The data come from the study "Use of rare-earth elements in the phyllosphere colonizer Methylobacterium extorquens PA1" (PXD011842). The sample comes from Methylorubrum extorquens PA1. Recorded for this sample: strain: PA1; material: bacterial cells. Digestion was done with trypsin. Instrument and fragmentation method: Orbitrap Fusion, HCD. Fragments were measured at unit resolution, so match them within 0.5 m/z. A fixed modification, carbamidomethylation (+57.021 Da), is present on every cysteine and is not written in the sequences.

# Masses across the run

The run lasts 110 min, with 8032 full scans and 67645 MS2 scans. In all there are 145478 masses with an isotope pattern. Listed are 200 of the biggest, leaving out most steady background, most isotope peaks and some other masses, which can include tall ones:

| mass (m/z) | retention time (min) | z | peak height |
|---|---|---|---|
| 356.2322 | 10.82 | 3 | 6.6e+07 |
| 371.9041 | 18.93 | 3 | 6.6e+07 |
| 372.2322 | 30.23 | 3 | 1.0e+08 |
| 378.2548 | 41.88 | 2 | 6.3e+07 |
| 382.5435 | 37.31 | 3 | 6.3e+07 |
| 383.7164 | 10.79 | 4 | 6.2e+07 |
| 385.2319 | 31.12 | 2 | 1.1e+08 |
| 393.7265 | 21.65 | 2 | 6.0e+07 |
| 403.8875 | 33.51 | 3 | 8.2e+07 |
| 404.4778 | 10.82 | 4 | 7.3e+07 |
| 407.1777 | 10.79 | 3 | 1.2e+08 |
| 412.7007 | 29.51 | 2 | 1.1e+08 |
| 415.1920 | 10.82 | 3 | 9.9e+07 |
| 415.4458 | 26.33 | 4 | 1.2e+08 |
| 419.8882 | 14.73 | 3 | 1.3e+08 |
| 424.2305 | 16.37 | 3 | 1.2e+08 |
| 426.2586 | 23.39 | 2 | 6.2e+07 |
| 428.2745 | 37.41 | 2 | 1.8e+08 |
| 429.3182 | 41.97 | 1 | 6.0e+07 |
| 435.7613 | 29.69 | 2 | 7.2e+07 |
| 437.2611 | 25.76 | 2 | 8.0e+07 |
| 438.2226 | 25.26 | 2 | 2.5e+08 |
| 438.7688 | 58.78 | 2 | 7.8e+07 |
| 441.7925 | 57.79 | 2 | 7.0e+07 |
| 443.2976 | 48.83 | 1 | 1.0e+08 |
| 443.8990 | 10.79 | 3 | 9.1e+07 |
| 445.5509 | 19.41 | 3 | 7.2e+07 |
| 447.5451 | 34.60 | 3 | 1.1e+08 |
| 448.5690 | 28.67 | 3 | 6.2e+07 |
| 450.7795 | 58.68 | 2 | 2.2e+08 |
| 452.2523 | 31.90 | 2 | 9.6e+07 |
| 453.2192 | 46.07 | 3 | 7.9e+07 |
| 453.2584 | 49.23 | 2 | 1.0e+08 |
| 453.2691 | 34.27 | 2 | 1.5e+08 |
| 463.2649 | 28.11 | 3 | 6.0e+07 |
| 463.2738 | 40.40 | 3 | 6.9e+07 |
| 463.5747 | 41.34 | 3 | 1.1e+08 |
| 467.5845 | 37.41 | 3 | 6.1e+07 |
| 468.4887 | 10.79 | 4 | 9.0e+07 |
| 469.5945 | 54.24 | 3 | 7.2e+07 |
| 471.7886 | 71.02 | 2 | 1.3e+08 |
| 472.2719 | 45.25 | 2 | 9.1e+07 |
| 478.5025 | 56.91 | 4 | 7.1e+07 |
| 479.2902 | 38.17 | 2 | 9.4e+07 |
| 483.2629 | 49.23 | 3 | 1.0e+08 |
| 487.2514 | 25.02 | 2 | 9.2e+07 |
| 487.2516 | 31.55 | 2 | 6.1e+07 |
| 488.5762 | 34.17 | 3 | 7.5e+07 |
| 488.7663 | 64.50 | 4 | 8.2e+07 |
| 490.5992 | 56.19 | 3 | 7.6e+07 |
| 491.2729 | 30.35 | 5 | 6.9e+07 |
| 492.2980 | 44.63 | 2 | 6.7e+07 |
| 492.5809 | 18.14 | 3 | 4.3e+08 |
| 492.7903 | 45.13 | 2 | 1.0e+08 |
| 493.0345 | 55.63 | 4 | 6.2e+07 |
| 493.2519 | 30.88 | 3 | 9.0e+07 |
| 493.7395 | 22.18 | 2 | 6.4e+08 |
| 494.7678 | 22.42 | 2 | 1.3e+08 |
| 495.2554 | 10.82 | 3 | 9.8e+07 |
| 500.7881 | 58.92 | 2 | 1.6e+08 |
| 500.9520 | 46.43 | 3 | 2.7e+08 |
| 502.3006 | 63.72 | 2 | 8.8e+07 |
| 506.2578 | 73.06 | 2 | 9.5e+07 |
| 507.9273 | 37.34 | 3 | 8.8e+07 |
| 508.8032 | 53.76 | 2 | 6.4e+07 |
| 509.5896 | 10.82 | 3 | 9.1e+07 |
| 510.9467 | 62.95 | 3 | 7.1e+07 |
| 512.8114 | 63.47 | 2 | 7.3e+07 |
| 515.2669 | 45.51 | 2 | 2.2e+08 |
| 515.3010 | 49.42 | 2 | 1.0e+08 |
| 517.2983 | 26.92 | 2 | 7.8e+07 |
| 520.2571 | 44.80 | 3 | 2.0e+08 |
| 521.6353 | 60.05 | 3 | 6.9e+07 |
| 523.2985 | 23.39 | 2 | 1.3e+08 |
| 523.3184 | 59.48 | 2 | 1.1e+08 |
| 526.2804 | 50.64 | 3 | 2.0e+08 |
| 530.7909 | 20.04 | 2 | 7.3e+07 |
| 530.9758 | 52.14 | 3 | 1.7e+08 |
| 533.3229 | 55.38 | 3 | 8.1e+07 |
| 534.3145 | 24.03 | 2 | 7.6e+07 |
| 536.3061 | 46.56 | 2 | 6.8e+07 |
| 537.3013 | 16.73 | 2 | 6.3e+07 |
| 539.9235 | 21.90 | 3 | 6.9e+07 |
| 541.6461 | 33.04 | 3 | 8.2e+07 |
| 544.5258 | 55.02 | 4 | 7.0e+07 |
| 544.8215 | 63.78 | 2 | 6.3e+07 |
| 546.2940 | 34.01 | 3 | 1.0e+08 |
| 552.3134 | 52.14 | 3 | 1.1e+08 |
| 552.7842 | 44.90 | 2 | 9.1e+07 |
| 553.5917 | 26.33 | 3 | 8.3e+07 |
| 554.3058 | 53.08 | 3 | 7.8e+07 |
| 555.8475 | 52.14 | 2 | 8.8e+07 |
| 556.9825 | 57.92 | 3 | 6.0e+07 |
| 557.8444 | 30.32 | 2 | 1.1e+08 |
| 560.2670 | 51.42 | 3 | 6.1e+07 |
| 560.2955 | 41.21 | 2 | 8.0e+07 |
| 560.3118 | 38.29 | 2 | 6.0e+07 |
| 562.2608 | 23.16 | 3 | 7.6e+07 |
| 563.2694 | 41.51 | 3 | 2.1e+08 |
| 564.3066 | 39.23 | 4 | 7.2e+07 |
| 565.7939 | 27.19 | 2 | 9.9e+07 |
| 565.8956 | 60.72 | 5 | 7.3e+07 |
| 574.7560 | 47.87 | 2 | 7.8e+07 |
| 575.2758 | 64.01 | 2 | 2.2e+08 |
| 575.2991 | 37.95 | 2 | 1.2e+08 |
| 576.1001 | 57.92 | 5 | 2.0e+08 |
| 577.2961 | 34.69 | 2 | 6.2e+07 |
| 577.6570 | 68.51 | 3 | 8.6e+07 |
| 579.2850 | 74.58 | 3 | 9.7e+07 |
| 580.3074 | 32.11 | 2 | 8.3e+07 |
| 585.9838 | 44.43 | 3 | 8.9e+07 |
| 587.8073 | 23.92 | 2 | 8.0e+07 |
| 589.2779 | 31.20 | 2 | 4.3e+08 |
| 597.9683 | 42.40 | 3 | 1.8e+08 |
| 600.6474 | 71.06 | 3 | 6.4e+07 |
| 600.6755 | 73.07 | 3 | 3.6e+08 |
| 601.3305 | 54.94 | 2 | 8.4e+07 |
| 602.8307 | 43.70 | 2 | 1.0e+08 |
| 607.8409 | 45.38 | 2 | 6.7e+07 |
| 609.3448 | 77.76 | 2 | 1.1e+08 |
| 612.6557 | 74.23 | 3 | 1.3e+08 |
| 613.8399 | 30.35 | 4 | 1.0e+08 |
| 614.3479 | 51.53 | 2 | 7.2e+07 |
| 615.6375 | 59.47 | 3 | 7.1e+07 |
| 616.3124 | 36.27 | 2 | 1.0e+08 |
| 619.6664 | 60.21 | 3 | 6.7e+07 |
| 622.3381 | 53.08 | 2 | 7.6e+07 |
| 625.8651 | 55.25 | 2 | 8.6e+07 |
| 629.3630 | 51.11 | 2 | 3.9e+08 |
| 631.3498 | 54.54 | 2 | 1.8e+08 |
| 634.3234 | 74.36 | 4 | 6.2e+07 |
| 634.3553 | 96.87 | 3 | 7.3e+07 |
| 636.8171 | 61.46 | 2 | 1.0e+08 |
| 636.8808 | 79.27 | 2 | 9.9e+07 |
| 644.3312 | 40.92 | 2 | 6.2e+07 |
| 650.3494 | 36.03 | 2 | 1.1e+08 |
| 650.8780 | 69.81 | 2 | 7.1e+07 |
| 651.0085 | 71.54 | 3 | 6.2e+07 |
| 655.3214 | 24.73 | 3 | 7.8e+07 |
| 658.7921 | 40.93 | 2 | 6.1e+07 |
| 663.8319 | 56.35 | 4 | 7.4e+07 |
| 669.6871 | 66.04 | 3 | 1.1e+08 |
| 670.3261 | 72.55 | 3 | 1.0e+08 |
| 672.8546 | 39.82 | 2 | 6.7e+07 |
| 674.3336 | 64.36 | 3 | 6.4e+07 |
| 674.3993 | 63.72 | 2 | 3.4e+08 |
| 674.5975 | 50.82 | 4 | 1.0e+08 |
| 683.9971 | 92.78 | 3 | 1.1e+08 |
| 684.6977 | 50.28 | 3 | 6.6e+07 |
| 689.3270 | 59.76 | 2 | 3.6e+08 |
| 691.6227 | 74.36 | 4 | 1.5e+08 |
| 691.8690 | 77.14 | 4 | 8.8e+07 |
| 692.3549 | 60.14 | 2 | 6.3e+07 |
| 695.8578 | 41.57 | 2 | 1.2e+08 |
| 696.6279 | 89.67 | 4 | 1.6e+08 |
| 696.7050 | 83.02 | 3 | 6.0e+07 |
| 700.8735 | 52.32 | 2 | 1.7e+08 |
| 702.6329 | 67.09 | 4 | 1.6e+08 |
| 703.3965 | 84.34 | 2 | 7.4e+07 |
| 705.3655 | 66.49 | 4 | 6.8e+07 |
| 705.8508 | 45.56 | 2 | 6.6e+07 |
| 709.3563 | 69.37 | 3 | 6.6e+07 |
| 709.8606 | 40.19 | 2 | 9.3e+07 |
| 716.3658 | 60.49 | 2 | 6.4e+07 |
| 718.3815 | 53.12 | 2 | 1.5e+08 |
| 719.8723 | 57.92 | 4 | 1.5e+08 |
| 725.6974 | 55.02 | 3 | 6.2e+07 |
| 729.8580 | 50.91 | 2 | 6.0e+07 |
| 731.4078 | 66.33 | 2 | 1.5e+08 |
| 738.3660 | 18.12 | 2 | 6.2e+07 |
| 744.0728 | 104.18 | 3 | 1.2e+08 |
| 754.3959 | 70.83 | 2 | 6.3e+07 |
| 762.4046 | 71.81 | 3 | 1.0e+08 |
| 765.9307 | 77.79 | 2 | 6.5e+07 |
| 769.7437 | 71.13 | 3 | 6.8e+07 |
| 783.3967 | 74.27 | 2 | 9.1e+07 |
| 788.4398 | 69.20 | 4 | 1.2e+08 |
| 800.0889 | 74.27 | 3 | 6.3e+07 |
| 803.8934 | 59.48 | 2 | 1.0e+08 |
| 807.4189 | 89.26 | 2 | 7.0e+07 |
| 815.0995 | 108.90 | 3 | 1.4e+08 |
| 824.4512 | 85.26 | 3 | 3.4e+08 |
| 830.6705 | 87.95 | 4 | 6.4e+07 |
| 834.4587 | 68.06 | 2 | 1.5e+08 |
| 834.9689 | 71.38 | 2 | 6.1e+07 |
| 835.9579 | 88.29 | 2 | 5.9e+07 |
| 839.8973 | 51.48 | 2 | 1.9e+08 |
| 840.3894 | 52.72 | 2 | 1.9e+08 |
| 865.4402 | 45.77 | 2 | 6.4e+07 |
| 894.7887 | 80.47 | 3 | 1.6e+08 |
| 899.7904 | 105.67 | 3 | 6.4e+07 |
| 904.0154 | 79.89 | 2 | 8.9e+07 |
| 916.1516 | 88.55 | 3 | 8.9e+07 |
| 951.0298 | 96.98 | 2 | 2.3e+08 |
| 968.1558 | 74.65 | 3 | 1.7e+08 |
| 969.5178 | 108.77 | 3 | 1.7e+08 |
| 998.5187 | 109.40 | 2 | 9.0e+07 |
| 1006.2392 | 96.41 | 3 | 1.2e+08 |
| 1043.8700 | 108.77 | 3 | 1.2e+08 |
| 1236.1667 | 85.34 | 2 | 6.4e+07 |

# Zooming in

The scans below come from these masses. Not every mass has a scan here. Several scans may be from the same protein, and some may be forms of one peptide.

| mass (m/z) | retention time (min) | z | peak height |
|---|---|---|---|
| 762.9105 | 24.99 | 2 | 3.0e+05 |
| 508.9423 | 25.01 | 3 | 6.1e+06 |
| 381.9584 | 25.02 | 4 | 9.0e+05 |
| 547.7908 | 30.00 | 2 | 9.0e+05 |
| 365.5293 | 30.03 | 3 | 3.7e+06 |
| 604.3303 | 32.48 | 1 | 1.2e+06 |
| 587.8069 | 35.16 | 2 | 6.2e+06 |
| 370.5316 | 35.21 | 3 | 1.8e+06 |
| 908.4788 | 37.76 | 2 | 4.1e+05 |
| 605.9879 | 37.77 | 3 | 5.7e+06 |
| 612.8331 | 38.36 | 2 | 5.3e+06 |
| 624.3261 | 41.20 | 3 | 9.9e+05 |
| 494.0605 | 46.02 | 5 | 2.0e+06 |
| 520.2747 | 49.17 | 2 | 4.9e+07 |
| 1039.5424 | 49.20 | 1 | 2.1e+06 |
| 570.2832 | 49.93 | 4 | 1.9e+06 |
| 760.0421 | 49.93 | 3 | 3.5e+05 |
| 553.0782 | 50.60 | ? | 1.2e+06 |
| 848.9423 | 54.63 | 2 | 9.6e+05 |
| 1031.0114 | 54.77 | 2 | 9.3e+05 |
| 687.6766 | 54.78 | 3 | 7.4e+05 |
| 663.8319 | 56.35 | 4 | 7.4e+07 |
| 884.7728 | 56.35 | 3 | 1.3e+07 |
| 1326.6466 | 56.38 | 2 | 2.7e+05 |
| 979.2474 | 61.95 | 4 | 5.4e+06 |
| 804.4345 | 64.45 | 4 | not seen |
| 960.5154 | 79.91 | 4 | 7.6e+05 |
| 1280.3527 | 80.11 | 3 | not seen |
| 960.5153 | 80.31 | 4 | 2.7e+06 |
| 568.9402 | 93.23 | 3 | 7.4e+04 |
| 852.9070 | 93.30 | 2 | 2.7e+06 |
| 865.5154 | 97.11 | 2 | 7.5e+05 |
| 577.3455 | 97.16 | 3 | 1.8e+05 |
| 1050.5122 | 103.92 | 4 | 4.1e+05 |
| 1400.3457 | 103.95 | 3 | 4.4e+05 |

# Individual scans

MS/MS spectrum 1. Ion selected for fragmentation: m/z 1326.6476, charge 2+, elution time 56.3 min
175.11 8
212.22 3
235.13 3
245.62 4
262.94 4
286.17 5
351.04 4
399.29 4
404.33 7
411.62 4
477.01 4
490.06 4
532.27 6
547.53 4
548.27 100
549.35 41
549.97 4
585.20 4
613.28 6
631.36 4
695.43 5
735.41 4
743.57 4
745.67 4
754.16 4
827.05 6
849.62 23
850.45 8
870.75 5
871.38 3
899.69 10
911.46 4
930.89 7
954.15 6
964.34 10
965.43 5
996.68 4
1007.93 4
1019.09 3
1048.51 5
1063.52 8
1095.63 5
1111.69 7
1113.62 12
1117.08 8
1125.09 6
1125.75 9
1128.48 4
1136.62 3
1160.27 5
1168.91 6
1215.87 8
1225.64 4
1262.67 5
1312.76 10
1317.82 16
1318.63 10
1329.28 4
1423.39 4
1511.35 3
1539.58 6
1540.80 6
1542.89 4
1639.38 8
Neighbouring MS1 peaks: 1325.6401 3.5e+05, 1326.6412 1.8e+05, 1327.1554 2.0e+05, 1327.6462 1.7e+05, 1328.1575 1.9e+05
Peptide call: LVHGQCFATVGAVSNPDHMNISLGK
Confidence: 0.90
Protein: Large ribosomal subunit protein uL2 (rplB, A9W4Q4, Methylorubrum extorquens)
Annotation: prec-H2O++ = 1317.82; b10+ = 1113.62; y8+ = 899.69; y12+ = 1312.76; y4+ = 404.33; y10+ = 1111.69; b6+ = 695.43; y17++ = 870.75; b10-H2O+ = 1095.63; y6+ = 631.36; y11+ = 1225.64

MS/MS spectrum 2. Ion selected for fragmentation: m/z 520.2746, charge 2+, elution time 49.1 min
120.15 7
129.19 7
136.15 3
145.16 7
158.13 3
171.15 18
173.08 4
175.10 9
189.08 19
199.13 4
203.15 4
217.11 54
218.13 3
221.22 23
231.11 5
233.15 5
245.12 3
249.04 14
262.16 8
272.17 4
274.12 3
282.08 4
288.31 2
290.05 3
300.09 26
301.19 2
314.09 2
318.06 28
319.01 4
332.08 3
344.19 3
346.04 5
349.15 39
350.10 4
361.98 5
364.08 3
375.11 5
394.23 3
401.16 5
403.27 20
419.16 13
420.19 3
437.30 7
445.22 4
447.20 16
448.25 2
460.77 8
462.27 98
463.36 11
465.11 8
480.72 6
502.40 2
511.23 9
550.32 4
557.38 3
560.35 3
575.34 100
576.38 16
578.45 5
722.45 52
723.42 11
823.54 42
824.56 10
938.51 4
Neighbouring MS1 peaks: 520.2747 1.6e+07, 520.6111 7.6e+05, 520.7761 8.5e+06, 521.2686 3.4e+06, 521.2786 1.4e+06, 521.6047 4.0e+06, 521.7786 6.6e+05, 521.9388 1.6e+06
Peptide call: TDTFILSSR
Confidence: 0.99
Protein: Large ribosomal subunit protein uL2 (rplB, A9W4Q4, Methylorubrum extorquens)
Annotation: y5+ = 575.34; y4+ = 462.27; b2+ = 217.11; y6+ = 722.45; y7+ = 823.54; y3+ = 349.15; b3+ = 318.06; b3-H2O+ = 300.09; y7-H2O++ = 403.27; a2+ = 189.08; b4-H2O+ = 447.20; y5+ iso1 = 576.38; y4+ iso1 = 463.36; y6+ iso1 = 723.42; y7+ iso1 = 824.56; y1+ = 175.10; prec-H2O++ = 511.23; y8-H2O++ = 460.77; b4+ = 465.11; y2+ = 262.16; F immonium = 120.15; y3+ iso1 = 350.10; y8+ = 938.51; b2-H2O+ = 199.13; a5+ = 550.32; y4-NH3+ = 445.22; y3-NH3+ = 332.08; y2-NH3+ = 245.12; b5-H2O+ = 560.35; y5-H2O+ = 557.38; y1-NH3+ = 158.13; a3+ = 290.05; b4-H2O+ iso1 = 448.25; y5++ = 288.31

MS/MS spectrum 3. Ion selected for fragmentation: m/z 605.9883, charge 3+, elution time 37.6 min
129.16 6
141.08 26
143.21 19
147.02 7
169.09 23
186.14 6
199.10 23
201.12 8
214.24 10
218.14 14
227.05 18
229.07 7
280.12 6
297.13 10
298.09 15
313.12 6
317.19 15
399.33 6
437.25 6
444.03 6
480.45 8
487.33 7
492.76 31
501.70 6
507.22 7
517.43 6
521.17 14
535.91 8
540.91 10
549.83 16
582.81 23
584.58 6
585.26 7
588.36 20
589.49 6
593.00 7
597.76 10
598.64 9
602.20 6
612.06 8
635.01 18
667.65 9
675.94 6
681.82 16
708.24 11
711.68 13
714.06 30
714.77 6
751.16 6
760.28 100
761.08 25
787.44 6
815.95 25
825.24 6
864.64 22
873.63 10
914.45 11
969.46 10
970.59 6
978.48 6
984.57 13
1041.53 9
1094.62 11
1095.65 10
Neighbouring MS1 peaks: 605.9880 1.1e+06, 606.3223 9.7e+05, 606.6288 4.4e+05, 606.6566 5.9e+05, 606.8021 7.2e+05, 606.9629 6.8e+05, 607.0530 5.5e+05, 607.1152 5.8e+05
Peptide call: APEPAQKTEFETAVVAK
Confidence: 0.99
Protein: PQQ-dependent aldose sugar dehydrogenase (Asd), signal peptide (yliI, A0A1P8QND1, Methylorubrum extorquens)
Annotation: y14++ = 760.28; a2+ = 141.08; b2+ = 169.09; y6+ = 588.36; y3+ = 317.19; b3+ = 298.09; y2+ = 218.14; y13++ = 711.68; y10+ = 1094.62; y2-NH3+ = 201.12; y11++ = 612.06; y5+ = 487.33; y1+ = 147.02; y12++ = 675.94; y1-H2O+ = 129.16; y6+ iso1 = 589.49; y4-NH3+ = 399.33; b3-H2O+ = 280.12

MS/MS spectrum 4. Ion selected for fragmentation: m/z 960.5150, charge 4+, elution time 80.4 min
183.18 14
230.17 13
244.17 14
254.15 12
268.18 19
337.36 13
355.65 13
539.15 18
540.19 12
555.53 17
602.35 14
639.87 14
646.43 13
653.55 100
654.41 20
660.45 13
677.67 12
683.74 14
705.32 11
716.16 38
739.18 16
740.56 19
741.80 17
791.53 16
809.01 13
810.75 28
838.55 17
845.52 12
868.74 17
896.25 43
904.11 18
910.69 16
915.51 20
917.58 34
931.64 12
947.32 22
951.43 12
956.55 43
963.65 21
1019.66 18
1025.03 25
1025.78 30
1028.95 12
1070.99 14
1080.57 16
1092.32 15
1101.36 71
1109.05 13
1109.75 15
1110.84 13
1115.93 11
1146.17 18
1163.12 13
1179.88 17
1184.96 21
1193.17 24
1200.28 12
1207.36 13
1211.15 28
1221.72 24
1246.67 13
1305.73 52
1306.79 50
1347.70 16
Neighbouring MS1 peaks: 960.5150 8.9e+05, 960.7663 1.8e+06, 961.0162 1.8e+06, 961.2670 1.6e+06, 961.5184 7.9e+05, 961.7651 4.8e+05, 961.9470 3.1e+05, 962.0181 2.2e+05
Peptide call: (+43.01)-LSPGDKVIAGESVDVKPGNAAPIGSMPVGTIVHNVELK
Confidence: 0.30
Could also be: anything else [0.70]
Protein: Large ribosomal subunit protein uL2 (rplB, A9W4Q4, Methylorubrum extorquens), if the peptide is right
Annotation: y12++ = 653.55; y22++ = 1101.36; y12+ = 1305.73; y12+ iso1 = 1306.79; y17++ = 896.25; b22+++ = 716.16; b21++ = 1025.03; b30+++ or b10-H2O+ = 963.65; b7+ = 740.56; b17++ = 868.74; y7+ = 838.55; y10+ or y33+++ = 1109.75; y5+ = 602.35; b2+ = 244.17; y8+ = 951.43; y18++ = 931.64

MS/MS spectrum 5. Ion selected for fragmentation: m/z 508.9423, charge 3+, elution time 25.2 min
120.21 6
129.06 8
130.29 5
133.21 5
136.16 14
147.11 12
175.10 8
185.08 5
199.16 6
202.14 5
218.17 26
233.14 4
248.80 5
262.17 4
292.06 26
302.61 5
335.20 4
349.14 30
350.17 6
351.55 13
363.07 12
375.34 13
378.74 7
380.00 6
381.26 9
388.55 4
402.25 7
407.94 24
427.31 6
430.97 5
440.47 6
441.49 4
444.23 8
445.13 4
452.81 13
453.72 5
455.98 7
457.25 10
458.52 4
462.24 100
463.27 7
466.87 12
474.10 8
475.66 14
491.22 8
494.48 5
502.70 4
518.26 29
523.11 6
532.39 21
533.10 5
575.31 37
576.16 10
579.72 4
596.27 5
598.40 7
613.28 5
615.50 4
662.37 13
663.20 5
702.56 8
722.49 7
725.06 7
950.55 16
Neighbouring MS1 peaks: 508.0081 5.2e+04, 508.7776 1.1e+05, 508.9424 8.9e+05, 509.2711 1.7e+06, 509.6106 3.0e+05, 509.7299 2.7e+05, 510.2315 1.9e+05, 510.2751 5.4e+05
Relative to scan 2, this peptide measures about 485.27 Da heavier. Shared peaks include scan 2's y1+, y2+, y3+, y4+, y5+ and y6+. Shifted by that mass: that scan's b4+ to 950.55 (b8+ here).
Peptide call: SNKRTDTFILSSR
Confidence: 0.99
Protein: Large ribosomal subunit protein uL2 (rplB, A9W4Q4, Methylorubrum extorquens)
Annotation: y4+ = 462.24; y5+ = 575.31; y3+ = 349.14; b9++ = 532.39; b8+ = 950.55; b8++ = 475.66; y11++ = 662.37; b6++ = 351.55; b8-H2O++ = 466.87; y5+ iso1 = 576.16; y1+ = 175.10; y4-H2O+ = 444.23; y10++ = 598.40; y6+ = 722.49; b7++ = 402.25; y4+ iso1 = 463.27; y3+ iso1 = 350.17; b2+ = 202.14; b2-NH3+ = 185.08; y2+ = 262.17

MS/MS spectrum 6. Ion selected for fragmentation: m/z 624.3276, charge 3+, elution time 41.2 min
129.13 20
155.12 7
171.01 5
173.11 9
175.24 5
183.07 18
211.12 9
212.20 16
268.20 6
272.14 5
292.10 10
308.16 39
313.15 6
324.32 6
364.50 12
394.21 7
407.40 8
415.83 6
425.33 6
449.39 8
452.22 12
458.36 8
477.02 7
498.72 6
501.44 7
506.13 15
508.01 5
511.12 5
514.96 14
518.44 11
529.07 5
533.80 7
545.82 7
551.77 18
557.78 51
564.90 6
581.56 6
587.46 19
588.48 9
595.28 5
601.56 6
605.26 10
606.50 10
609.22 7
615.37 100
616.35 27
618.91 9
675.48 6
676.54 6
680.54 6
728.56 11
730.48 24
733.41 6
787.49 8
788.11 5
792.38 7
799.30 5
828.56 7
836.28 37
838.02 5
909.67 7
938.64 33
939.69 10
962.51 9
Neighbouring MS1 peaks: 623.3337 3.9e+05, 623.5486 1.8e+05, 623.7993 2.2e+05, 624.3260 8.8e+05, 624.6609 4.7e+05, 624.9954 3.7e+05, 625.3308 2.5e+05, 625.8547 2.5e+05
Peptide call: EAPNTEYKPLLPNQTR
Confidence: 0.99
Protein: PQQ-dependent aldose sugar dehydrogenase (Asd), signal peptide (yliI, A0A1P8QND1, Methylorubrum extorquens)
Annotation: y5+ = 615.37; y14+++ = 557.78; y5++ = 308.16; y14++ = 836.28; y8+ = 938.64; y5+ iso1 = 616.35; y12++ = 730.48; b2-H2O+ = 183.07; y4+ = 518.44; y6+ = 728.56; y10-H2O++ = 606.50; y8+ iso1 = 939.69; a2+ = 173.11; y13++ or b7-H2O+ = 787.49; b8-H2O++ = 458.36; y1+ = 175.24

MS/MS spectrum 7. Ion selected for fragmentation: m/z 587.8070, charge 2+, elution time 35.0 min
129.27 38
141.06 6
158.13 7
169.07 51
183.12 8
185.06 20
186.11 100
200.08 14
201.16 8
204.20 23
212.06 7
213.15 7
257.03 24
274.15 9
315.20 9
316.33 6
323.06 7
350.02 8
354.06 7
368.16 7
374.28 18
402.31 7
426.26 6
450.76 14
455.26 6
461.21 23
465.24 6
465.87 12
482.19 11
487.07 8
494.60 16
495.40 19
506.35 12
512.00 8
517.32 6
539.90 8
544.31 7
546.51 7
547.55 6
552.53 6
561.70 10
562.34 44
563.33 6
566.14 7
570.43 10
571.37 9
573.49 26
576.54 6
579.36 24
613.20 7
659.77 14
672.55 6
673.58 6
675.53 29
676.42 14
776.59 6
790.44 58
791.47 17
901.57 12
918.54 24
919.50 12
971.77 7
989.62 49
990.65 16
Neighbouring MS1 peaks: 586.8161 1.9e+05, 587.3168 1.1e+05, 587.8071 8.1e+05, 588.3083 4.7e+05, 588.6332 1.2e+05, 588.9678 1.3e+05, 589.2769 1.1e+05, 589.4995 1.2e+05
Peptide call: GQAQDLTSGLGK
Confidence: 0.99
Protein: PQQ-dependent aldose sugar dehydrogenase (Asd), signal peptide (yliI, A0A1P8QND1, Methylorubrum extorquens)
Annotation: b2+ = 186.11; y8+ = 790.44; b2-NH3+ = 169.07; y10+ = 989.62; y6+ = 562.34; y1-H2O+ = 129.27; y7+ = 675.53; y9+ = 918.54; b3+ = 257.03; y5+ = 461.21; y2+ = 204.20; y10++ = 495.40; y4+ = 374.28; y8+ iso1 = 791.47; y10+ iso1 = 990.65; y7+ iso1 = 676.42; y9+ iso1 = 919.50; b5-H2O+ = 482.19; b4-NH3+ = 368.16; a2+ = 158.13; b6+ = 613.20; y6-H2O+ = 544.31; y6+ iso1 = 563.33

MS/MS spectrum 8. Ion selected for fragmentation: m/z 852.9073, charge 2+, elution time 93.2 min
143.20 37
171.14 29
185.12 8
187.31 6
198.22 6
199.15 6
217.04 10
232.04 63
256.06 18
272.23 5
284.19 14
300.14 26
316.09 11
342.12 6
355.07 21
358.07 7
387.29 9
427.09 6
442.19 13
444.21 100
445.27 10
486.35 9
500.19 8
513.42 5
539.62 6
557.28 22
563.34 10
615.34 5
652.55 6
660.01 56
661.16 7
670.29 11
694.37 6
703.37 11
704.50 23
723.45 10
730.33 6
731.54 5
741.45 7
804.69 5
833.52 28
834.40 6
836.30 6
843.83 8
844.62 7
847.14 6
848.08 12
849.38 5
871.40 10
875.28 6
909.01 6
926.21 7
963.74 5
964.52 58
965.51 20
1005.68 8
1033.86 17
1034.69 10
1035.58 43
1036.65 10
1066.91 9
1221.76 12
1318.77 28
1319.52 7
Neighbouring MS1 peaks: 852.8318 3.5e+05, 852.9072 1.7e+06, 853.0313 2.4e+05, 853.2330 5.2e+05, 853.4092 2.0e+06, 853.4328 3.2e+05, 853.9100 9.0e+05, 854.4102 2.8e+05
Peptide call: GLESPWAMEFLPDGR
Confidence: 0.99
Protein: PQQ-dependent aldose sugar dehydrogenase (Asd), signal peptide (yliI, A0A1P8QND1, Methylorubrum extorquens)
Annotation: y4+ = 444.21; y2+ = 232.04; y8+ = 964.52; y11++ = 660.01; y9+ = 1035.58; a2+ = 143.20; b2+ = 171.14; y11+ = 1318.77; y7+ = 833.52; b3+ = 300.14; y6+ = 704.50; y5+ = 557.28; y8+ iso1 = 965.51; y10+ = 1221.76; b6+ = 670.29; y12++ = 703.37; y9+ iso1 = 1036.65; y4+ iso1 = 445.27; b7-H2O+ = 723.45; b4+ = 387.29; b7+ = 741.45; b6-H2O+ = 652.55; y4-NH3+ = 427.09; y7+ iso1 = 834.40; a3+ = 272.23

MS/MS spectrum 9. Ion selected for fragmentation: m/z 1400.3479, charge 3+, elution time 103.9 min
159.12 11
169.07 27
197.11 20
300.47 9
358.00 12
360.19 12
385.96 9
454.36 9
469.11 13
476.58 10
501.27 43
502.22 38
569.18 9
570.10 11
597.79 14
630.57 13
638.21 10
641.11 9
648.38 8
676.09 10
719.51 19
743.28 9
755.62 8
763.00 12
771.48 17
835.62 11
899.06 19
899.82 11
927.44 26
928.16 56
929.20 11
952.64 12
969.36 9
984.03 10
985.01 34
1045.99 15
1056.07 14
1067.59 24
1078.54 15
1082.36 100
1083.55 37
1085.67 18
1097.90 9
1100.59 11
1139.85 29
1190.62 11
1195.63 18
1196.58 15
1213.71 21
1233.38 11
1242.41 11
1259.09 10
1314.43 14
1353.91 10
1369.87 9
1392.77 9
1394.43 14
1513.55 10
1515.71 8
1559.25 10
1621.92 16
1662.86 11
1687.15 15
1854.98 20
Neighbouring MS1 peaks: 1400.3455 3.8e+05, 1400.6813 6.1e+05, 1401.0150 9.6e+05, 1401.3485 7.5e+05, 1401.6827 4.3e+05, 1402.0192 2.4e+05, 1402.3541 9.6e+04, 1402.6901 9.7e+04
Peptide call: IGDGQTQAGGTVQPVYYWDPVIGPSGMALYDKDAFPAWK
Confidence: 0.90
Protein: PQQ-dependent aldose sugar dehydrogenase (Asd), signal peptide (yliI, A0A1P8QND1, Methylorubrum extorquens)
Annotation: y20++ = 1082.36; y4+ = 501.27; y21++ = 1139.85; b12-H2O+ or b20++ = 1067.59; b13+ = 1213.71; y6+ = 719.51; y16++ = 899.06; b13-H2O+ = 1195.63; b12+ = 1085.67; b8+ = 771.48; b13-H2O+ iso1 = 1196.58; prec-H2O+++ = 1394.43; y23++ = 1314.43; W immonium = 159.12; y11+ = 1353.91; y18++ = 984.03; b5-NH3+ = 454.36; b15-NH3+ = 1392.77; y5+ = 648.38

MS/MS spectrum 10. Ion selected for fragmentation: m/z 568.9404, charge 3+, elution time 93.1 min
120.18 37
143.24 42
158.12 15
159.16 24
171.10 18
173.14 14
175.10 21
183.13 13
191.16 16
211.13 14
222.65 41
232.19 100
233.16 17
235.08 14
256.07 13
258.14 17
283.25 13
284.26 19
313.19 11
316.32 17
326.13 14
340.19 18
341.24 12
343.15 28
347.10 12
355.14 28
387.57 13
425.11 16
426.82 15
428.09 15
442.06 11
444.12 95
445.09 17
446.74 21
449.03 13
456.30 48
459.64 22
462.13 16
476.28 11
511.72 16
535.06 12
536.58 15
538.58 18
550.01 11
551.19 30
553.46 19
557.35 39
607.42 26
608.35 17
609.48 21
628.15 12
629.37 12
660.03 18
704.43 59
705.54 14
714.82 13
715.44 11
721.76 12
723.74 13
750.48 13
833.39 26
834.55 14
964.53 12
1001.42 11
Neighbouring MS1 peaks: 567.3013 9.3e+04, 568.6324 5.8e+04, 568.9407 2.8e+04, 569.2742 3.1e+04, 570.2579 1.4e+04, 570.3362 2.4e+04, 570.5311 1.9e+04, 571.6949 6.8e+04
Same neutral mass as scan 8, at another charge and at about the same time. The peaks in common include scan 8's b2+, y2+, y4+, y5+, y6+, y7+, y8+ and y11++.
Peptide call: GLESPWAMEFLPDGR
Confidence: 0.99
Protein: PQQ-dependent aldose sugar dehydrogenase (Asd), signal peptide (yliI, A0A1P8QND1, Methylorubrum extorquens)
Annotation: y2+ = 232.19; y4+ = 444.12; y6+ = 704.43; a2+ = 143.24; y4++ = 222.65; y5+ = 557.35; F immonium = 120.18; y7+ = 833.39; W immonium = 159.16; y1+ = 175.10; b2+ = 171.10; y11++ = 660.03; y4+ iso1 = 445.09; y1-NH3+ = 158.12; y6+ iso1 = 705.54; y7+ iso1 = 834.55; y8+ = 964.53; y3+ = 347.10; b9+ = 1001.42

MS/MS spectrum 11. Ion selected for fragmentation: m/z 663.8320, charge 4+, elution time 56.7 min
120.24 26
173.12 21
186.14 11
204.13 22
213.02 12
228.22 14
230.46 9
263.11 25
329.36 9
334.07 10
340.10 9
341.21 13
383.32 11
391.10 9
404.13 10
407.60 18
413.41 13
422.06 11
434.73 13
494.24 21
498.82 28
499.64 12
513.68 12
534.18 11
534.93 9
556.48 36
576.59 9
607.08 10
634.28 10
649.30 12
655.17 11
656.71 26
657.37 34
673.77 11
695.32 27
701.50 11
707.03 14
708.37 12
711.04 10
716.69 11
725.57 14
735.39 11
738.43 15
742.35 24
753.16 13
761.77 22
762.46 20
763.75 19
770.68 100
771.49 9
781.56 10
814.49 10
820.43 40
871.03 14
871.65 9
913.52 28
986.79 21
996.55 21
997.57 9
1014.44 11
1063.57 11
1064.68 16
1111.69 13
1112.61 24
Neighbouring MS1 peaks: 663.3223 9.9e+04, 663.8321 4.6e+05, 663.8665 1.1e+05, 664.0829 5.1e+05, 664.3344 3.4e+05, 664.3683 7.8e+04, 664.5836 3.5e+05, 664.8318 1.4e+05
The same neutral mass as scan 1, at another charge and at about the same time. Shared peaks include scan 1's b6+, y4+ and y10+.
Peptide call: LVHGQCFATVGAVSNPDHMNISLGK
Confidence: 0.99
Protein: Large ribosomal subunit protein uL2 (rplB, A9W4Q4, Methylorubrum extorquens)
Annotation: y15++ = 770.68; y10++ = 556.48; b8+ = 913.52; b6+ = 695.32; F immonium = 120.24; y2+ = 204.13; b9-H2O+ or y9-H2O+ = 996.55; y7+ = 762.46; y10+ = 1111.69; y2-H2O+ = 186.14; y9+ or b9+ = 1014.44; y4+ = 404.13

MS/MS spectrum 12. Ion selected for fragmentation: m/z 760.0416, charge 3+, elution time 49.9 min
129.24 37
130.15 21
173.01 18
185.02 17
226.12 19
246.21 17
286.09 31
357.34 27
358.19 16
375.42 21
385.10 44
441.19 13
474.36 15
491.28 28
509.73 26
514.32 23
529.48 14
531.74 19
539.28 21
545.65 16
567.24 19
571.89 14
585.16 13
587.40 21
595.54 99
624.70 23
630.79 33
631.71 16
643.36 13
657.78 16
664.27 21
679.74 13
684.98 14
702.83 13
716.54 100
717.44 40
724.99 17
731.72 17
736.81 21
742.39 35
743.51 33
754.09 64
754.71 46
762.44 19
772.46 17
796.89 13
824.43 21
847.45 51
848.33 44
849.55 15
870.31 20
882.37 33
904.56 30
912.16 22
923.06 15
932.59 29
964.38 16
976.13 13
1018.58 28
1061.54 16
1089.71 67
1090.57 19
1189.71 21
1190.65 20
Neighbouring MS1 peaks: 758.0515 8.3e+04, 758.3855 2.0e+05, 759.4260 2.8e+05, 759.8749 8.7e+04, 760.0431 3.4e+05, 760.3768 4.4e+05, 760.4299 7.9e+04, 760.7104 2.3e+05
Peptide call: VFRIDTDGNAPKDNPFTGGEK
Confidence: 0.99
Protein: PQQ-dependent aldose sugar dehydrogenase (Asd), signal peptide (yliI, A0A1P8QND1, Methylorubrum extorquens)
Annotation: y14++ = 716.54; y11++ = 595.54; prec-H2O+++ = 754.09; b7+ = 847.45; y1-H2O+ = 129.24; y17++ = 882.37; y12++ = 630.79; b8+ = 904.56; b9+ = 1018.58; y5+ = 491.28; a3+ = 375.42; y16++ = 824.43; y11+ = 1189.71; b14++ = 772.46; y5++ = 246.21; b12++ = 657.78; b10++ = 545.65

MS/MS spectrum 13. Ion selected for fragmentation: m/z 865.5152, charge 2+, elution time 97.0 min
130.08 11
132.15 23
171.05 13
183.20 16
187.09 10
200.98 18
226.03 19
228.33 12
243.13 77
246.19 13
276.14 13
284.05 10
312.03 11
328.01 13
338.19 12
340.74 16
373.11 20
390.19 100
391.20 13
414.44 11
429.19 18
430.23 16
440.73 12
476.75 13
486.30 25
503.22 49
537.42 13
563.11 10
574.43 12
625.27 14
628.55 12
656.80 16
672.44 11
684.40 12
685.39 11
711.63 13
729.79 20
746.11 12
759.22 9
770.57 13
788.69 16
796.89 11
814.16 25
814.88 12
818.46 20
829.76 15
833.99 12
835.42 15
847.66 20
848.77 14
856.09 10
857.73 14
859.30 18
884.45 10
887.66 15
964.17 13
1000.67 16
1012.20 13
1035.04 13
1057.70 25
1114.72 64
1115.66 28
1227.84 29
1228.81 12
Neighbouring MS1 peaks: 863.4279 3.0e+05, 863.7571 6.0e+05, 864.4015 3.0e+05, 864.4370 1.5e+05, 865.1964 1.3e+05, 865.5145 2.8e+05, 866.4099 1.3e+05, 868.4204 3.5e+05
Peptide call: NQFLIGGLVSTGIVALK
Confidence: 0.99
Protein: PQQ-dependent aldose sugar dehydrogenase (Asd), signal peptide (yliI, A0A1P8QND1, Methylorubrum extorquens)
Annotation: b3+ = 390.19; b2+ = 243.13; y12+ = 1114.72; b4+ = 503.22; y13+ = 1227.84; y12+ iso1 = 1115.66; b4-NH3+ = 486.30; y11+ = 1057.70; b3-NH3+ = 373.11; b2-NH3+ = 226.03; y10+ = 1000.67; y9+ = 887.66; b3+ iso1 = 391.20; y13+ iso1 = 1228.81; y1-NH3+ = 130.08

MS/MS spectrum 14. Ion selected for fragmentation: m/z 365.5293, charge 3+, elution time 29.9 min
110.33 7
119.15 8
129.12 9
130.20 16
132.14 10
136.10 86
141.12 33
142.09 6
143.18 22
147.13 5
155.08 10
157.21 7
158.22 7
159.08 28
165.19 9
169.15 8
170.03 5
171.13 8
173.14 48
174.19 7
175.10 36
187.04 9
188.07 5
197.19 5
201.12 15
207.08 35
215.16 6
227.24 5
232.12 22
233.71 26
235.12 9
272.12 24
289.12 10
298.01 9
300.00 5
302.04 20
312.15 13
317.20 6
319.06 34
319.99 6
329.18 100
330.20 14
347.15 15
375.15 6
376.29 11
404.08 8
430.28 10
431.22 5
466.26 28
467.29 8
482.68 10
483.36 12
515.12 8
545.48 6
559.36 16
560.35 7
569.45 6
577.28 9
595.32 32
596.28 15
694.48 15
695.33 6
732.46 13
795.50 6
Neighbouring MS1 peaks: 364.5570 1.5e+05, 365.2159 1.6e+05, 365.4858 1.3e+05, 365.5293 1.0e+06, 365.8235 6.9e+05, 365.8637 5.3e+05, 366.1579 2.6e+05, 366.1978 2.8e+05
Peptide call: LWTVEHGPR
Confidence: 0.99
Protein: PQQ-dependent aldose sugar dehydrogenase (Asd), signal peptide (yliI, A0A1P8QND1, Methylorubrum extorquens)
Annotation: y3+ = 329.18; y1+ = 175.10; y5+ = 595.32; W immonium = 159.08; y4+ = 466.26; y4++ = 233.71; y2+ = 272.12; y5+ iso1 = 596.28; y6+ = 694.48; y3-NH3+ = 312.15; y5-H2O++ = 289.12; y5++ = 298.01; y3++ = 165.19; y5-H2O+ = 577.28; y4+ iso1 = 467.29; y7+ = 795.50; y6+ iso1 = 695.33

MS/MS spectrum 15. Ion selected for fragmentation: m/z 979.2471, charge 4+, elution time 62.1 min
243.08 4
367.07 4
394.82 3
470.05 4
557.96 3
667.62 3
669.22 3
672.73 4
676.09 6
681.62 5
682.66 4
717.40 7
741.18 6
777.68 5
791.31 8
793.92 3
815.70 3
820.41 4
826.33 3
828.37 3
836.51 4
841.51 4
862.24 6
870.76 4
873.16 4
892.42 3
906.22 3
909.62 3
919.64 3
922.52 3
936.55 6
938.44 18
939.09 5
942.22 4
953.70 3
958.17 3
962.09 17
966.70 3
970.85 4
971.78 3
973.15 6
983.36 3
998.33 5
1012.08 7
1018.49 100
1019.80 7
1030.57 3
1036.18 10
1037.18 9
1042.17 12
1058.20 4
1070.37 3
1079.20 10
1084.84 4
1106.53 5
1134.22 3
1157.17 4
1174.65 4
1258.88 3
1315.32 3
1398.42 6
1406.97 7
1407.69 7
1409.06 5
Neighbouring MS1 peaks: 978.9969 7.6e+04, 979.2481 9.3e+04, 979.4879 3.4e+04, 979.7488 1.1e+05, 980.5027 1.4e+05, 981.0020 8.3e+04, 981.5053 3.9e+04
Peptide call: IEGESFQAPAAPSAGTSIAEKEAPNTEYKPLLPNQTR at M+1
Confidence: 0.40
Could also be: IEGESFQAPAAPSAGTSIAEKEAPN(+0.98)TEYKPLLPNQTR [0.35]; anything else [0.25]
Protein: PQQ-dependent aldose sugar dehydrogenase (Asd), signal peptide (yliI, A0A1P8QND1, Methylorubrum extorquens), if the peptide is right
Annotation under the best match: y8+ = 938.44; y27+++ = 962.09; b7+ = 791.31; b8+ = 862.24; y7+ = 841.51; b2+ = 243.08; b10+ = 1030.57

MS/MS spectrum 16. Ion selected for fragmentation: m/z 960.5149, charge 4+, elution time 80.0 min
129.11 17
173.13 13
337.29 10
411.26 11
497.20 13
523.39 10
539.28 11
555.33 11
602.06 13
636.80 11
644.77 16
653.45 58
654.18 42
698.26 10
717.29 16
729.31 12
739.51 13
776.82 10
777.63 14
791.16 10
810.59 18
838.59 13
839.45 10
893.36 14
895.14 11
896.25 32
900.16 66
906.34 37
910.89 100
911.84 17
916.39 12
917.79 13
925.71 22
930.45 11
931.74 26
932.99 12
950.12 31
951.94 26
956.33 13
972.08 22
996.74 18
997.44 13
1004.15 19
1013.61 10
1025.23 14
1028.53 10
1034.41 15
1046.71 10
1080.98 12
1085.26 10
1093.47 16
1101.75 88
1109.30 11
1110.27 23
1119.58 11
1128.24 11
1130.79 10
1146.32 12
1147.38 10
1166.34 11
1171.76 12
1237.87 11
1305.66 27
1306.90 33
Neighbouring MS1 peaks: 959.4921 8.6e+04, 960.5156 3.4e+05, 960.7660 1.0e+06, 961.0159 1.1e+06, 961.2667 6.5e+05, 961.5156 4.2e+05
Peptide call: (+43.01)-LSPGDKVIAGESVDVKPGNAAPIGSMPVGTIVHNVELK
Confidence: 0.25
Could also be: LSPGDK(+43.01)VIAGESVDVKPGNAAPIGSMPVGTIVHNVELK [0.10]; anything else [0.65]
Protein: Large ribosomal subunit protein uL2 (rplB, A9W4Q4, Methylorubrum extorquens), if the peptide is right
Annotation under the best match: b28+++ or y27+++ = 910.89; y12++ = 653.45; b9-H2O+ = 906.34; y12+ = 1305.66; y18++ = 931.74; a1+ or y1-H2O+ = 129.11; b11-NH3+ = 1093.47; b21++ = 1025.23; y6+ = 739.51; y5+ = 602.06; prec-H2O++++ = 956.33; y7+ = 838.59

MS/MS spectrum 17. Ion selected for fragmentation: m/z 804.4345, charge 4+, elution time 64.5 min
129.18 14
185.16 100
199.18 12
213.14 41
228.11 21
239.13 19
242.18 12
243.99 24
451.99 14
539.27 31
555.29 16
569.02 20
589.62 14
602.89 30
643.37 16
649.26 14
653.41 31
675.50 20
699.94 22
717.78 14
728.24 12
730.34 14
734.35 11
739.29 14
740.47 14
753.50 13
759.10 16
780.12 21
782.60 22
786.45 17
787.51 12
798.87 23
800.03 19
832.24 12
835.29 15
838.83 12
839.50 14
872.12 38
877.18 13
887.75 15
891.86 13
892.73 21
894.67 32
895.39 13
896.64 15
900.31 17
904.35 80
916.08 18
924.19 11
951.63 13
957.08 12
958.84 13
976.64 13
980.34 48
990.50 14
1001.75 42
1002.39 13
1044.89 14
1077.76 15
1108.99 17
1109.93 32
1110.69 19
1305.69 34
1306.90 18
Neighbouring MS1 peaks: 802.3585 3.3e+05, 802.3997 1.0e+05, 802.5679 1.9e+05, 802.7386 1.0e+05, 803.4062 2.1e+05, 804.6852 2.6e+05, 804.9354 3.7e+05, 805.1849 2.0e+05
Peptide call: VIAGESVDVKPGNAAPIGSM(+15.99)PVGTIVHNVELK
Confidence: 0.90
Protein: Large ribosomal subunit protein uL2 (rplB, A9W4Q4, Methylorubrum extorquens)
Annotation: a2+ = 185.16; y17++ = 904.35; y30+++ = 1001.75; b2+ = 213.14; b27+++ = 872.12; y12+ = 1305.69; y10+ = 1109.93; b6-H2O+ = 539.27; y12++ = 653.41; y15++ = 798.87; y23+++ = 782.60; y27+++ = 916.08; y22++ = 1108.99; y10++ = 555.29; y1-H2O+ = 129.18; y6+ = 739.29; y8+ = 951.63; b16++ or b8-H2O+ = 753.50; b18++ = 838.83; y2-H2O+ = 242.18

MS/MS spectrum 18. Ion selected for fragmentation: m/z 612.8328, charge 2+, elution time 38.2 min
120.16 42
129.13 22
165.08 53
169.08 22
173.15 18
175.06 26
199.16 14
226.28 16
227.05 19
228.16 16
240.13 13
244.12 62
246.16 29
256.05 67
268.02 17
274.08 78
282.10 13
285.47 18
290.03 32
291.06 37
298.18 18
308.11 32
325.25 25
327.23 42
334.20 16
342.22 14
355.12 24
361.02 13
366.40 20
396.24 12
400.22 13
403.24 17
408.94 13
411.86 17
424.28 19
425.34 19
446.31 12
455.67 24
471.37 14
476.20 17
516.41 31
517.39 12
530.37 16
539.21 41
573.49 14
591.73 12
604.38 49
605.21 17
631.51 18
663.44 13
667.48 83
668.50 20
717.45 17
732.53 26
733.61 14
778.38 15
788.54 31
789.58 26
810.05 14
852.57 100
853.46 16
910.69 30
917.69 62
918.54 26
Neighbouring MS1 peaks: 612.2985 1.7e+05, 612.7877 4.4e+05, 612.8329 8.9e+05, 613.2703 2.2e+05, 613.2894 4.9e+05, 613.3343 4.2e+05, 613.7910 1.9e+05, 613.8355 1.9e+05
Peptide call: DGTVGQPVAGVPK
Confidence: 0.99
Protein: PQQ-dependent aldose sugar dehydrogenase (Asd), signal peptide (yliI, A0A1P8QND1, Methylorubrum extorquens)
Annotation: y9+ = 852.57; y7+ = 667.48; b3+ = 274.08; b3-H2O+ = 256.05; y2+ = 244.12; a3+ = 246.16; y3-H2O+ = 325.25; b4-H2O+ = 355.12; y1-H2O+ = 129.13; y7+ iso1 = 668.50; b2+ = 173.15; y9+ iso1 = 853.46; y7++ = 334.20; y5+ = 471.37; y4+ = 400.22

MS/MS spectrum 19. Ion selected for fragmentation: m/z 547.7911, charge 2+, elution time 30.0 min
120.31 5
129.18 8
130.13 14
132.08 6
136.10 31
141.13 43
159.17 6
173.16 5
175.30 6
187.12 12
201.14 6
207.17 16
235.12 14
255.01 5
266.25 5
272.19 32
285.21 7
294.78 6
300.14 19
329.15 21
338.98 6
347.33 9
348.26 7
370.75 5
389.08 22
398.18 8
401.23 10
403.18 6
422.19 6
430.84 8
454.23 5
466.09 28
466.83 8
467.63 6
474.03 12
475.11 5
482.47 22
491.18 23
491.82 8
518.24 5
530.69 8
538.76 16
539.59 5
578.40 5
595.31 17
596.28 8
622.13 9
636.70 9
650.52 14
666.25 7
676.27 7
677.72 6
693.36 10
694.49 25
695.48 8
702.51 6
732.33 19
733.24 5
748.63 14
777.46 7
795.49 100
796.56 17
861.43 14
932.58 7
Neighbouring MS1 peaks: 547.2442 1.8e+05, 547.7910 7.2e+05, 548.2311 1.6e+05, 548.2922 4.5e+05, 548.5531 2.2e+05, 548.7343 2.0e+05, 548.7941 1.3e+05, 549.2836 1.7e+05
Same neutral mass as scan 14, in a different charge state and at about the same time. Shared peaks include scan 14's y3+, y5+, y6+ and y7+.
Peptide call: LWTVEHGPR
Confidence: 0.99
Protein: PQQ-dependent aldose sugar dehydrogenase (Asd), signal peptide (yliI, A0A1P8QND1, Methylorubrum extorquens)
Annotation: y7+ = 795.49; y2+ or a2+ = 272.19; y6+ = 694.49; y8++ = 491.18; y3+ = 329.15; b2+ = 300.14; y5+ = 595.31; y7+ iso1 = 796.56; prec-H2O++ = 538.76; b3+ = 401.23; y6+ iso1 = 695.48; y7++ = 398.18; y5+ iso1 = 596.28; y7-H2O+ = 777.46; y6-H2O+ = 676.27; W immonium = 159.17

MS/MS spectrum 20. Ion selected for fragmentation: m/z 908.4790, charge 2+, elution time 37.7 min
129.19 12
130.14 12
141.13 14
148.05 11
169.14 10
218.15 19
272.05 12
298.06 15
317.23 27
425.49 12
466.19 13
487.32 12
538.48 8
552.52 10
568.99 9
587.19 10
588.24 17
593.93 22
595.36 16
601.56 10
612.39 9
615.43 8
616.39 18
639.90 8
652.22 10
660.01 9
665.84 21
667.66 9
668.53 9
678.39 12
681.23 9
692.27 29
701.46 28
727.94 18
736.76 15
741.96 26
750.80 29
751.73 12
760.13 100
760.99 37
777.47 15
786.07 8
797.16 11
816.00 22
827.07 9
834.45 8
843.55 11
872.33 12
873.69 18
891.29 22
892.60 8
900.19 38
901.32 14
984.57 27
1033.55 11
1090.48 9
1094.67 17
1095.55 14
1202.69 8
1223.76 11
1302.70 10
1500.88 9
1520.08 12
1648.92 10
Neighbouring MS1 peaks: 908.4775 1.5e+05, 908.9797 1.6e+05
The same neutral mass as scan 3, in a different charge state and at about the same time. The peaks in common include that scan's b2+, b3+, y2+, y3+, y5+, y6+, y10+ and y14++.
Peptide call: APEPAQKTEFETAVVAK
Confidence: 0.99
Protein: PQQ-dependent aldose sugar dehydrogenase (Asd), signal peptide (yliI, A0A1P8QND1, Methylorubrum extorquens)
Annotation: y14++ = 760.13; y3+ = 317.23; y2+ = 218.15; y10+ = 1094.67; y6+ = 588.24; b3+ = 298.06; y10+ iso1 = 1095.55; a2+ = 141.13; b5+ = 466.19; y5+ = 487.32; y1-H2O+ = 129.19; b2+ = 169.14

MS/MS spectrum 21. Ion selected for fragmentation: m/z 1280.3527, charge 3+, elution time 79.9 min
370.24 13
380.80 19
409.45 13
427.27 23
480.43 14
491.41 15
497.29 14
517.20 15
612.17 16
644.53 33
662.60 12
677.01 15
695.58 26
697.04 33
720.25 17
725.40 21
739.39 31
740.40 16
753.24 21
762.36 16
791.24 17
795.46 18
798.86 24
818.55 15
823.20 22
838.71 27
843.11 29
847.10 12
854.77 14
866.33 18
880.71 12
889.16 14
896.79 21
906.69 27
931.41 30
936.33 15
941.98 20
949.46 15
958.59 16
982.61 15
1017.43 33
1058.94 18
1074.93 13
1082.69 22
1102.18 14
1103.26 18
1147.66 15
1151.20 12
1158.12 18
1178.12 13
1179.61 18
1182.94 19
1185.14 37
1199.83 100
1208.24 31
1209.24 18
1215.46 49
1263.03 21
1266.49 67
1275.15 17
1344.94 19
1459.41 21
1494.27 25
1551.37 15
Peptide call: (+43.01)-LSPGDKVIAGESVDVKPGNAAPIGSMPVGTIVHNVELK
Confidence: 0.25
Could also be: anything else [0.75]
Protein: Large ribosomal subunit protein uL2 (rplB, A9W4Q4, Methylorubrum extorquens), if the peptide is right
Annotation: y6+ = 739.39; y18++ = 931.41; y30++ = 1494.27; b8++ = 427.27; b12-H2O+ = 1179.61; y14++ = 762.36; b10++ = 491.41; y6++ or a4+ = 370.24; b35+++ = 1151.20

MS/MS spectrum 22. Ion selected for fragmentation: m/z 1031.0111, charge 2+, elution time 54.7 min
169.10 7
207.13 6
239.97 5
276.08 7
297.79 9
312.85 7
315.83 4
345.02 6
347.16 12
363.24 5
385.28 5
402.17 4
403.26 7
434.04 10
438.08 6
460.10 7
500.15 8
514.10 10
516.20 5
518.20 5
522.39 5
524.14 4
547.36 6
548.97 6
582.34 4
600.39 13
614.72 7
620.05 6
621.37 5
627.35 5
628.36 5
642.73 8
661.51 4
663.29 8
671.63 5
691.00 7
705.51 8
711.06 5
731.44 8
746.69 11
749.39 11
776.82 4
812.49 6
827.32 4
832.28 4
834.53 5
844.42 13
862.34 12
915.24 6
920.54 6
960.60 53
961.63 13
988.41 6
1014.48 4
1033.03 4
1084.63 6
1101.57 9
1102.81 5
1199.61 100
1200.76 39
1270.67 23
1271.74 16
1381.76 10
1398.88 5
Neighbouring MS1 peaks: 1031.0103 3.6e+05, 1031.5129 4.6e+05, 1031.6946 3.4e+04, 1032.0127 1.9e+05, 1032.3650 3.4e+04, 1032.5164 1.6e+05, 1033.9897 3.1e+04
Peptide call: IEGESFQAPAAPSAGTSIAEK
Confidence: 0.99
Protein: PQQ-dependent aldose sugar dehydrogenase (Asd), signal peptide (yliI, A0A1P8QND1, Methylorubrum extorquens)
Annotation: y13+ = 1199.61; y10+ = 960.60; y13+ iso1 = 1200.76; y14+ = 1270.67; y14+ iso1 = 1271.74; y10+ iso1 = 961.63; b8-H2O+ = 844.42; y13++ = 600.39; b8+ = 862.34; y3+ = 347.16; y15-NH3+ = 1381.76; b11+ = 1101.57; y7+ = 705.51; b6+ = 663.29; y2+ = 276.08; y5+ = 547.36; b5+ = 516.20; a8+ = 834.53; y11-NH3+ = 1014.48

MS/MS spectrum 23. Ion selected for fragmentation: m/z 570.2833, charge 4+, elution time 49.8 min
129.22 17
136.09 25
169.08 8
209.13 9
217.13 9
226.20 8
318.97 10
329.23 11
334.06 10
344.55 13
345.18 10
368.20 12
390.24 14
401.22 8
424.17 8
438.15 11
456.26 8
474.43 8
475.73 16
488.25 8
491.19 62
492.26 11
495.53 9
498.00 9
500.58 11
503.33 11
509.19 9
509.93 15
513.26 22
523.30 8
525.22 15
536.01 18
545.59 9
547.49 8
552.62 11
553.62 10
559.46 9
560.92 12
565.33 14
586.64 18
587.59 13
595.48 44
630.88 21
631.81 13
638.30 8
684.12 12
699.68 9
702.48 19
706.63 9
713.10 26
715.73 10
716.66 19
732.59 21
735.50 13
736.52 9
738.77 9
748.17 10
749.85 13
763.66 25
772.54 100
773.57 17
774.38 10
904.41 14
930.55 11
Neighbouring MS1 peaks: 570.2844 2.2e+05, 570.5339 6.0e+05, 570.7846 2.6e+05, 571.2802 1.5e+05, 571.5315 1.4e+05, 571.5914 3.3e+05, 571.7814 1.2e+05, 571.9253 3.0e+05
Same neutral mass as scan 12, in a different charge state and at about the same time. Shared peaks include scan 12's b8+, b10++, b14++, y5+, y11++, y12++ and y14++.
Peptide call: VFRIDTDGNAPKDNPFTGGEK
Confidence: 0.99
Protein: PQQ-dependent aldose sugar dehydrogenase (Asd), signal peptide (yliI, A0A1P8QND1, Methylorubrum extorquens)
Annotation: b14++ = 772.54; y5+ = 491.19; y11++ = 595.48; b6+ = 732.59; y12++ = 630.88; y14++ = 716.66; y4+ = 390.24; b8+ = 904.41; y7+ = 735.50; y5+ iso1 = 492.26; b10++ = 545.59; y6+ = 638.30

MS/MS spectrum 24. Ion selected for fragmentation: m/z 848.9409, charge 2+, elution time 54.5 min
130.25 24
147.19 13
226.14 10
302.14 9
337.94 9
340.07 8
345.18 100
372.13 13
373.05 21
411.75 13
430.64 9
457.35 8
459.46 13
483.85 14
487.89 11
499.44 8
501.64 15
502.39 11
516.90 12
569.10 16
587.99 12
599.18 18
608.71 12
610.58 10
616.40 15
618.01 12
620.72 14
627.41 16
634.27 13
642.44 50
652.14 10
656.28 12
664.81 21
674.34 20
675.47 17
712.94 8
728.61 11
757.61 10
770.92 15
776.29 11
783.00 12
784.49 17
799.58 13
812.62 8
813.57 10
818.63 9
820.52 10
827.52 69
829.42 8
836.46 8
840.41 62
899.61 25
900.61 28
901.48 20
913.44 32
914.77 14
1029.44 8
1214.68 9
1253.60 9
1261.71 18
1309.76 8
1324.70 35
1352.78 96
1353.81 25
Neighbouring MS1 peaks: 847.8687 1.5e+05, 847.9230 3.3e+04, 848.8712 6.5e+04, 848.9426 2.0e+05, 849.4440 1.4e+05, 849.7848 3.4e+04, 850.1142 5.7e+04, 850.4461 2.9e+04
Peptide call: (+43.01)-TSGGRNPVTPWGVPTK
Confidence: 0.75
Could also be: anything else [0.25]
Protein: Large ribosomal subunit protein uL2 (rplB, A9W4Q4, Methylorubrum extorquens), if the peptide is right
Annotation: y3+ = 345.18; b13+ = 1352.78; prec-H2O++ = 840.41; b9+ = 913.44; b13+ iso1 = 1353.81; y1-NH3+ = 130.25; b6-NH3+ or b11++ = 599.18; y7+ = 784.49; b6+ = 616.40; y1+ = 147.19; b12+ = 1253.60; b8+ = 812.62

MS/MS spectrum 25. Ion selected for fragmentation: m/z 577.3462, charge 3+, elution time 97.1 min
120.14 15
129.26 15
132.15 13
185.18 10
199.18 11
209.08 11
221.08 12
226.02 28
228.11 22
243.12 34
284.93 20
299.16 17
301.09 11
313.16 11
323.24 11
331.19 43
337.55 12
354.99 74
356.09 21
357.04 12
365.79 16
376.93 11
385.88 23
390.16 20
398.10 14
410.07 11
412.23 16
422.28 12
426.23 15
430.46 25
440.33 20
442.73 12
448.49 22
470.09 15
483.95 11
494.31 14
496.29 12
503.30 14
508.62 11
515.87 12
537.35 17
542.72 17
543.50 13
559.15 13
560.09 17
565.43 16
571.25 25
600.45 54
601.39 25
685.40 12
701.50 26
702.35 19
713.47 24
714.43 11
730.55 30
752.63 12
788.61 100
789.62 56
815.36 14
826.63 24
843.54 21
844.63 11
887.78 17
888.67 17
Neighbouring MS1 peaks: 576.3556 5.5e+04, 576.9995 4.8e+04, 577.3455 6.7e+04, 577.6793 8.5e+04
The same neutral mass as scan 13, in a different charge state and at about the same time. Recurring here: scan 13's b2+, b3+, b4+ and y9+.
Peptide call: NQFLIGGLVSTGIVALK
Confidence: 0.99
Protein: PQQ-dependent aldose sugar dehydrogenase (Asd), signal peptide (yliI, A0A1P8QND1, Methylorubrum extorquens)
Annotation: y8+ = 788.61; y8+ iso1 = 789.62; y6+ = 600.45; y3+ = 331.19; b2+ = 243.12; b7+ = 730.55; y7+ = 701.50; y4+ = 430.46; y6+ iso1 = 601.39; b8+ = 843.54; b3+ = 390.16; y9+ = 887.78; F immonium = 120.14; b4+ = 503.30; b8++ = 422.28; b8+ iso1 = 844.63

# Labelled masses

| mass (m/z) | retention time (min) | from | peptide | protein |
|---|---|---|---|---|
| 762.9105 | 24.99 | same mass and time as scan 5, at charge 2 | SNKRTDTFILSSR | rplB |
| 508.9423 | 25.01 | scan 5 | SNKRTDTFILSSR | rplB |
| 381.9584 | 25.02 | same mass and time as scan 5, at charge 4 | SNKRTDTFILSSR | rplB |
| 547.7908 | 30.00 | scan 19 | LWTVEHGPR | yliI |
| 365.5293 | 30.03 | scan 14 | LWTVEHGPR | yliI |
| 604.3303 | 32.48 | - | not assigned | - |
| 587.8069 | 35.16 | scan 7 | GQAQDLTSGLGK | yliI |
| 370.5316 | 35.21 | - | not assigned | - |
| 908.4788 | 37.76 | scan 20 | APEPAQKTEFETAVVAK | yliI |
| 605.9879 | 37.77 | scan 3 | APEPAQKTEFETAVVAK | yliI |
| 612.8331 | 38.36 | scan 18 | DGTVGQPVAGVPK | yliI |
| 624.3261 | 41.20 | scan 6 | EAPNTEYKPLLPNQTR | yliI |
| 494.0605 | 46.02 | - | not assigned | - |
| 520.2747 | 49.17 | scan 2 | TDTFILSSR | rplB |
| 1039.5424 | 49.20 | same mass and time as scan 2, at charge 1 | TDTFILSSR | rplB |
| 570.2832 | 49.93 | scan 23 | VFRIDTDGNAPKDNPFTGGEK | yliI |
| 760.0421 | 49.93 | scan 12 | VFRIDTDGNAPKDNPFTGGEK | yliI |
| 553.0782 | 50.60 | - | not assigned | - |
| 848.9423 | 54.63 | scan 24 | (+43.01)-TSGGRNPVTPWGVPTK (uncertain) | rplB, if the peptide is right |
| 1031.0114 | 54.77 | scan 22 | IEGESFQAPAAPSAGTSIAEK | yliI |
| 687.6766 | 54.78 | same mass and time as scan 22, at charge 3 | IEGESFQAPAAPSAGTSIAEK | yliI |
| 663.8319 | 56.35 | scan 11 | LVHGQCFATVGAVSNPDHMNISLGK | rplB |
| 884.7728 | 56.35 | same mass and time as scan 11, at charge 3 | LVHGQCFATVGAVSNPDHMNISLGK | rplB |
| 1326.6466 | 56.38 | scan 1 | LVHGQCFATVGAVSNPDHMNISLGK | rplB |
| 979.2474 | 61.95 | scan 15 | IEGESFQAPAAPSAGTSIAEKEAPNTEYKPLLPNQTR at M+1 (only a guess) | yliI, if the peptide is right |
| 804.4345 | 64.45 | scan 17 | VIAGESVDVKPGNAAPIGSM(+15.99)PVGTIVHNVELK | rplB |
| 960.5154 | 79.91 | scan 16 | (+43.01)-LSPGDKVIAGESVDVKPGNAAPIGSMPVGTIVHNVELK (only a guess) | rplB, if the peptide is right |
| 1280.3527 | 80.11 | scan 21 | (+43.01)-LSPGDKVIAGESVDVKPGNAAPIGSMPVGTIVHNVELK (only a guess) | rplB, if the peptide is right |
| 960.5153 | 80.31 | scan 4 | (+43.01)-LSPGDKVIAGESVDVKPGNAAPIGSMPVGTIVHNVELK (only a guess) | rplB, if the peptide is right |
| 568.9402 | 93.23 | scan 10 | GLESPWAMEFLPDGR | yliI |
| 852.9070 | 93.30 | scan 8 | GLESPWAMEFLPDGR | yliI |
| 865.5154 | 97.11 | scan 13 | NQFLIGGLVSTGIVALK | yliI |
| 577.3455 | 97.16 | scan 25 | NQFLIGGLVSTGIVALK | yliI |
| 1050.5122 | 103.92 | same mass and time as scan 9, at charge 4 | IGDGQTQAGGTVQPVYYWDPVIGPSGMALYDKDAFPAWK | yliI |
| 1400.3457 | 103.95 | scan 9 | IGDGQTQAGGTVQPVYYWDPVIGPSGMALYDKDAFPAWK | yliI |

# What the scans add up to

- Scans 1, 2, 5, 11 and 17: 4 peptides of Large ribosomal subunit protein uL2 (rplB, A9W4Q4, Methylorubrum extorquens). These scans cover residues 117-148, 184-208 and 261-273 of its 278 residues. Scans 4, 16, 21 and 24 may belong here too.
- Scans 3, 6, 7, 8, 9, 10, 12, 13, 14, 18, 19, 20, 22, 23 and 25: 10 peptides of PQQ-dependent aldose sugar dehydrogenase (Asd), signal peptide (yliI, A0A1P8QND1, Methylorubrum extorquens). These scans cover residues 36-104, 120-132, 231-263, 287-295 and 325-380 of its 428 residues. Scan 15 may belong here too.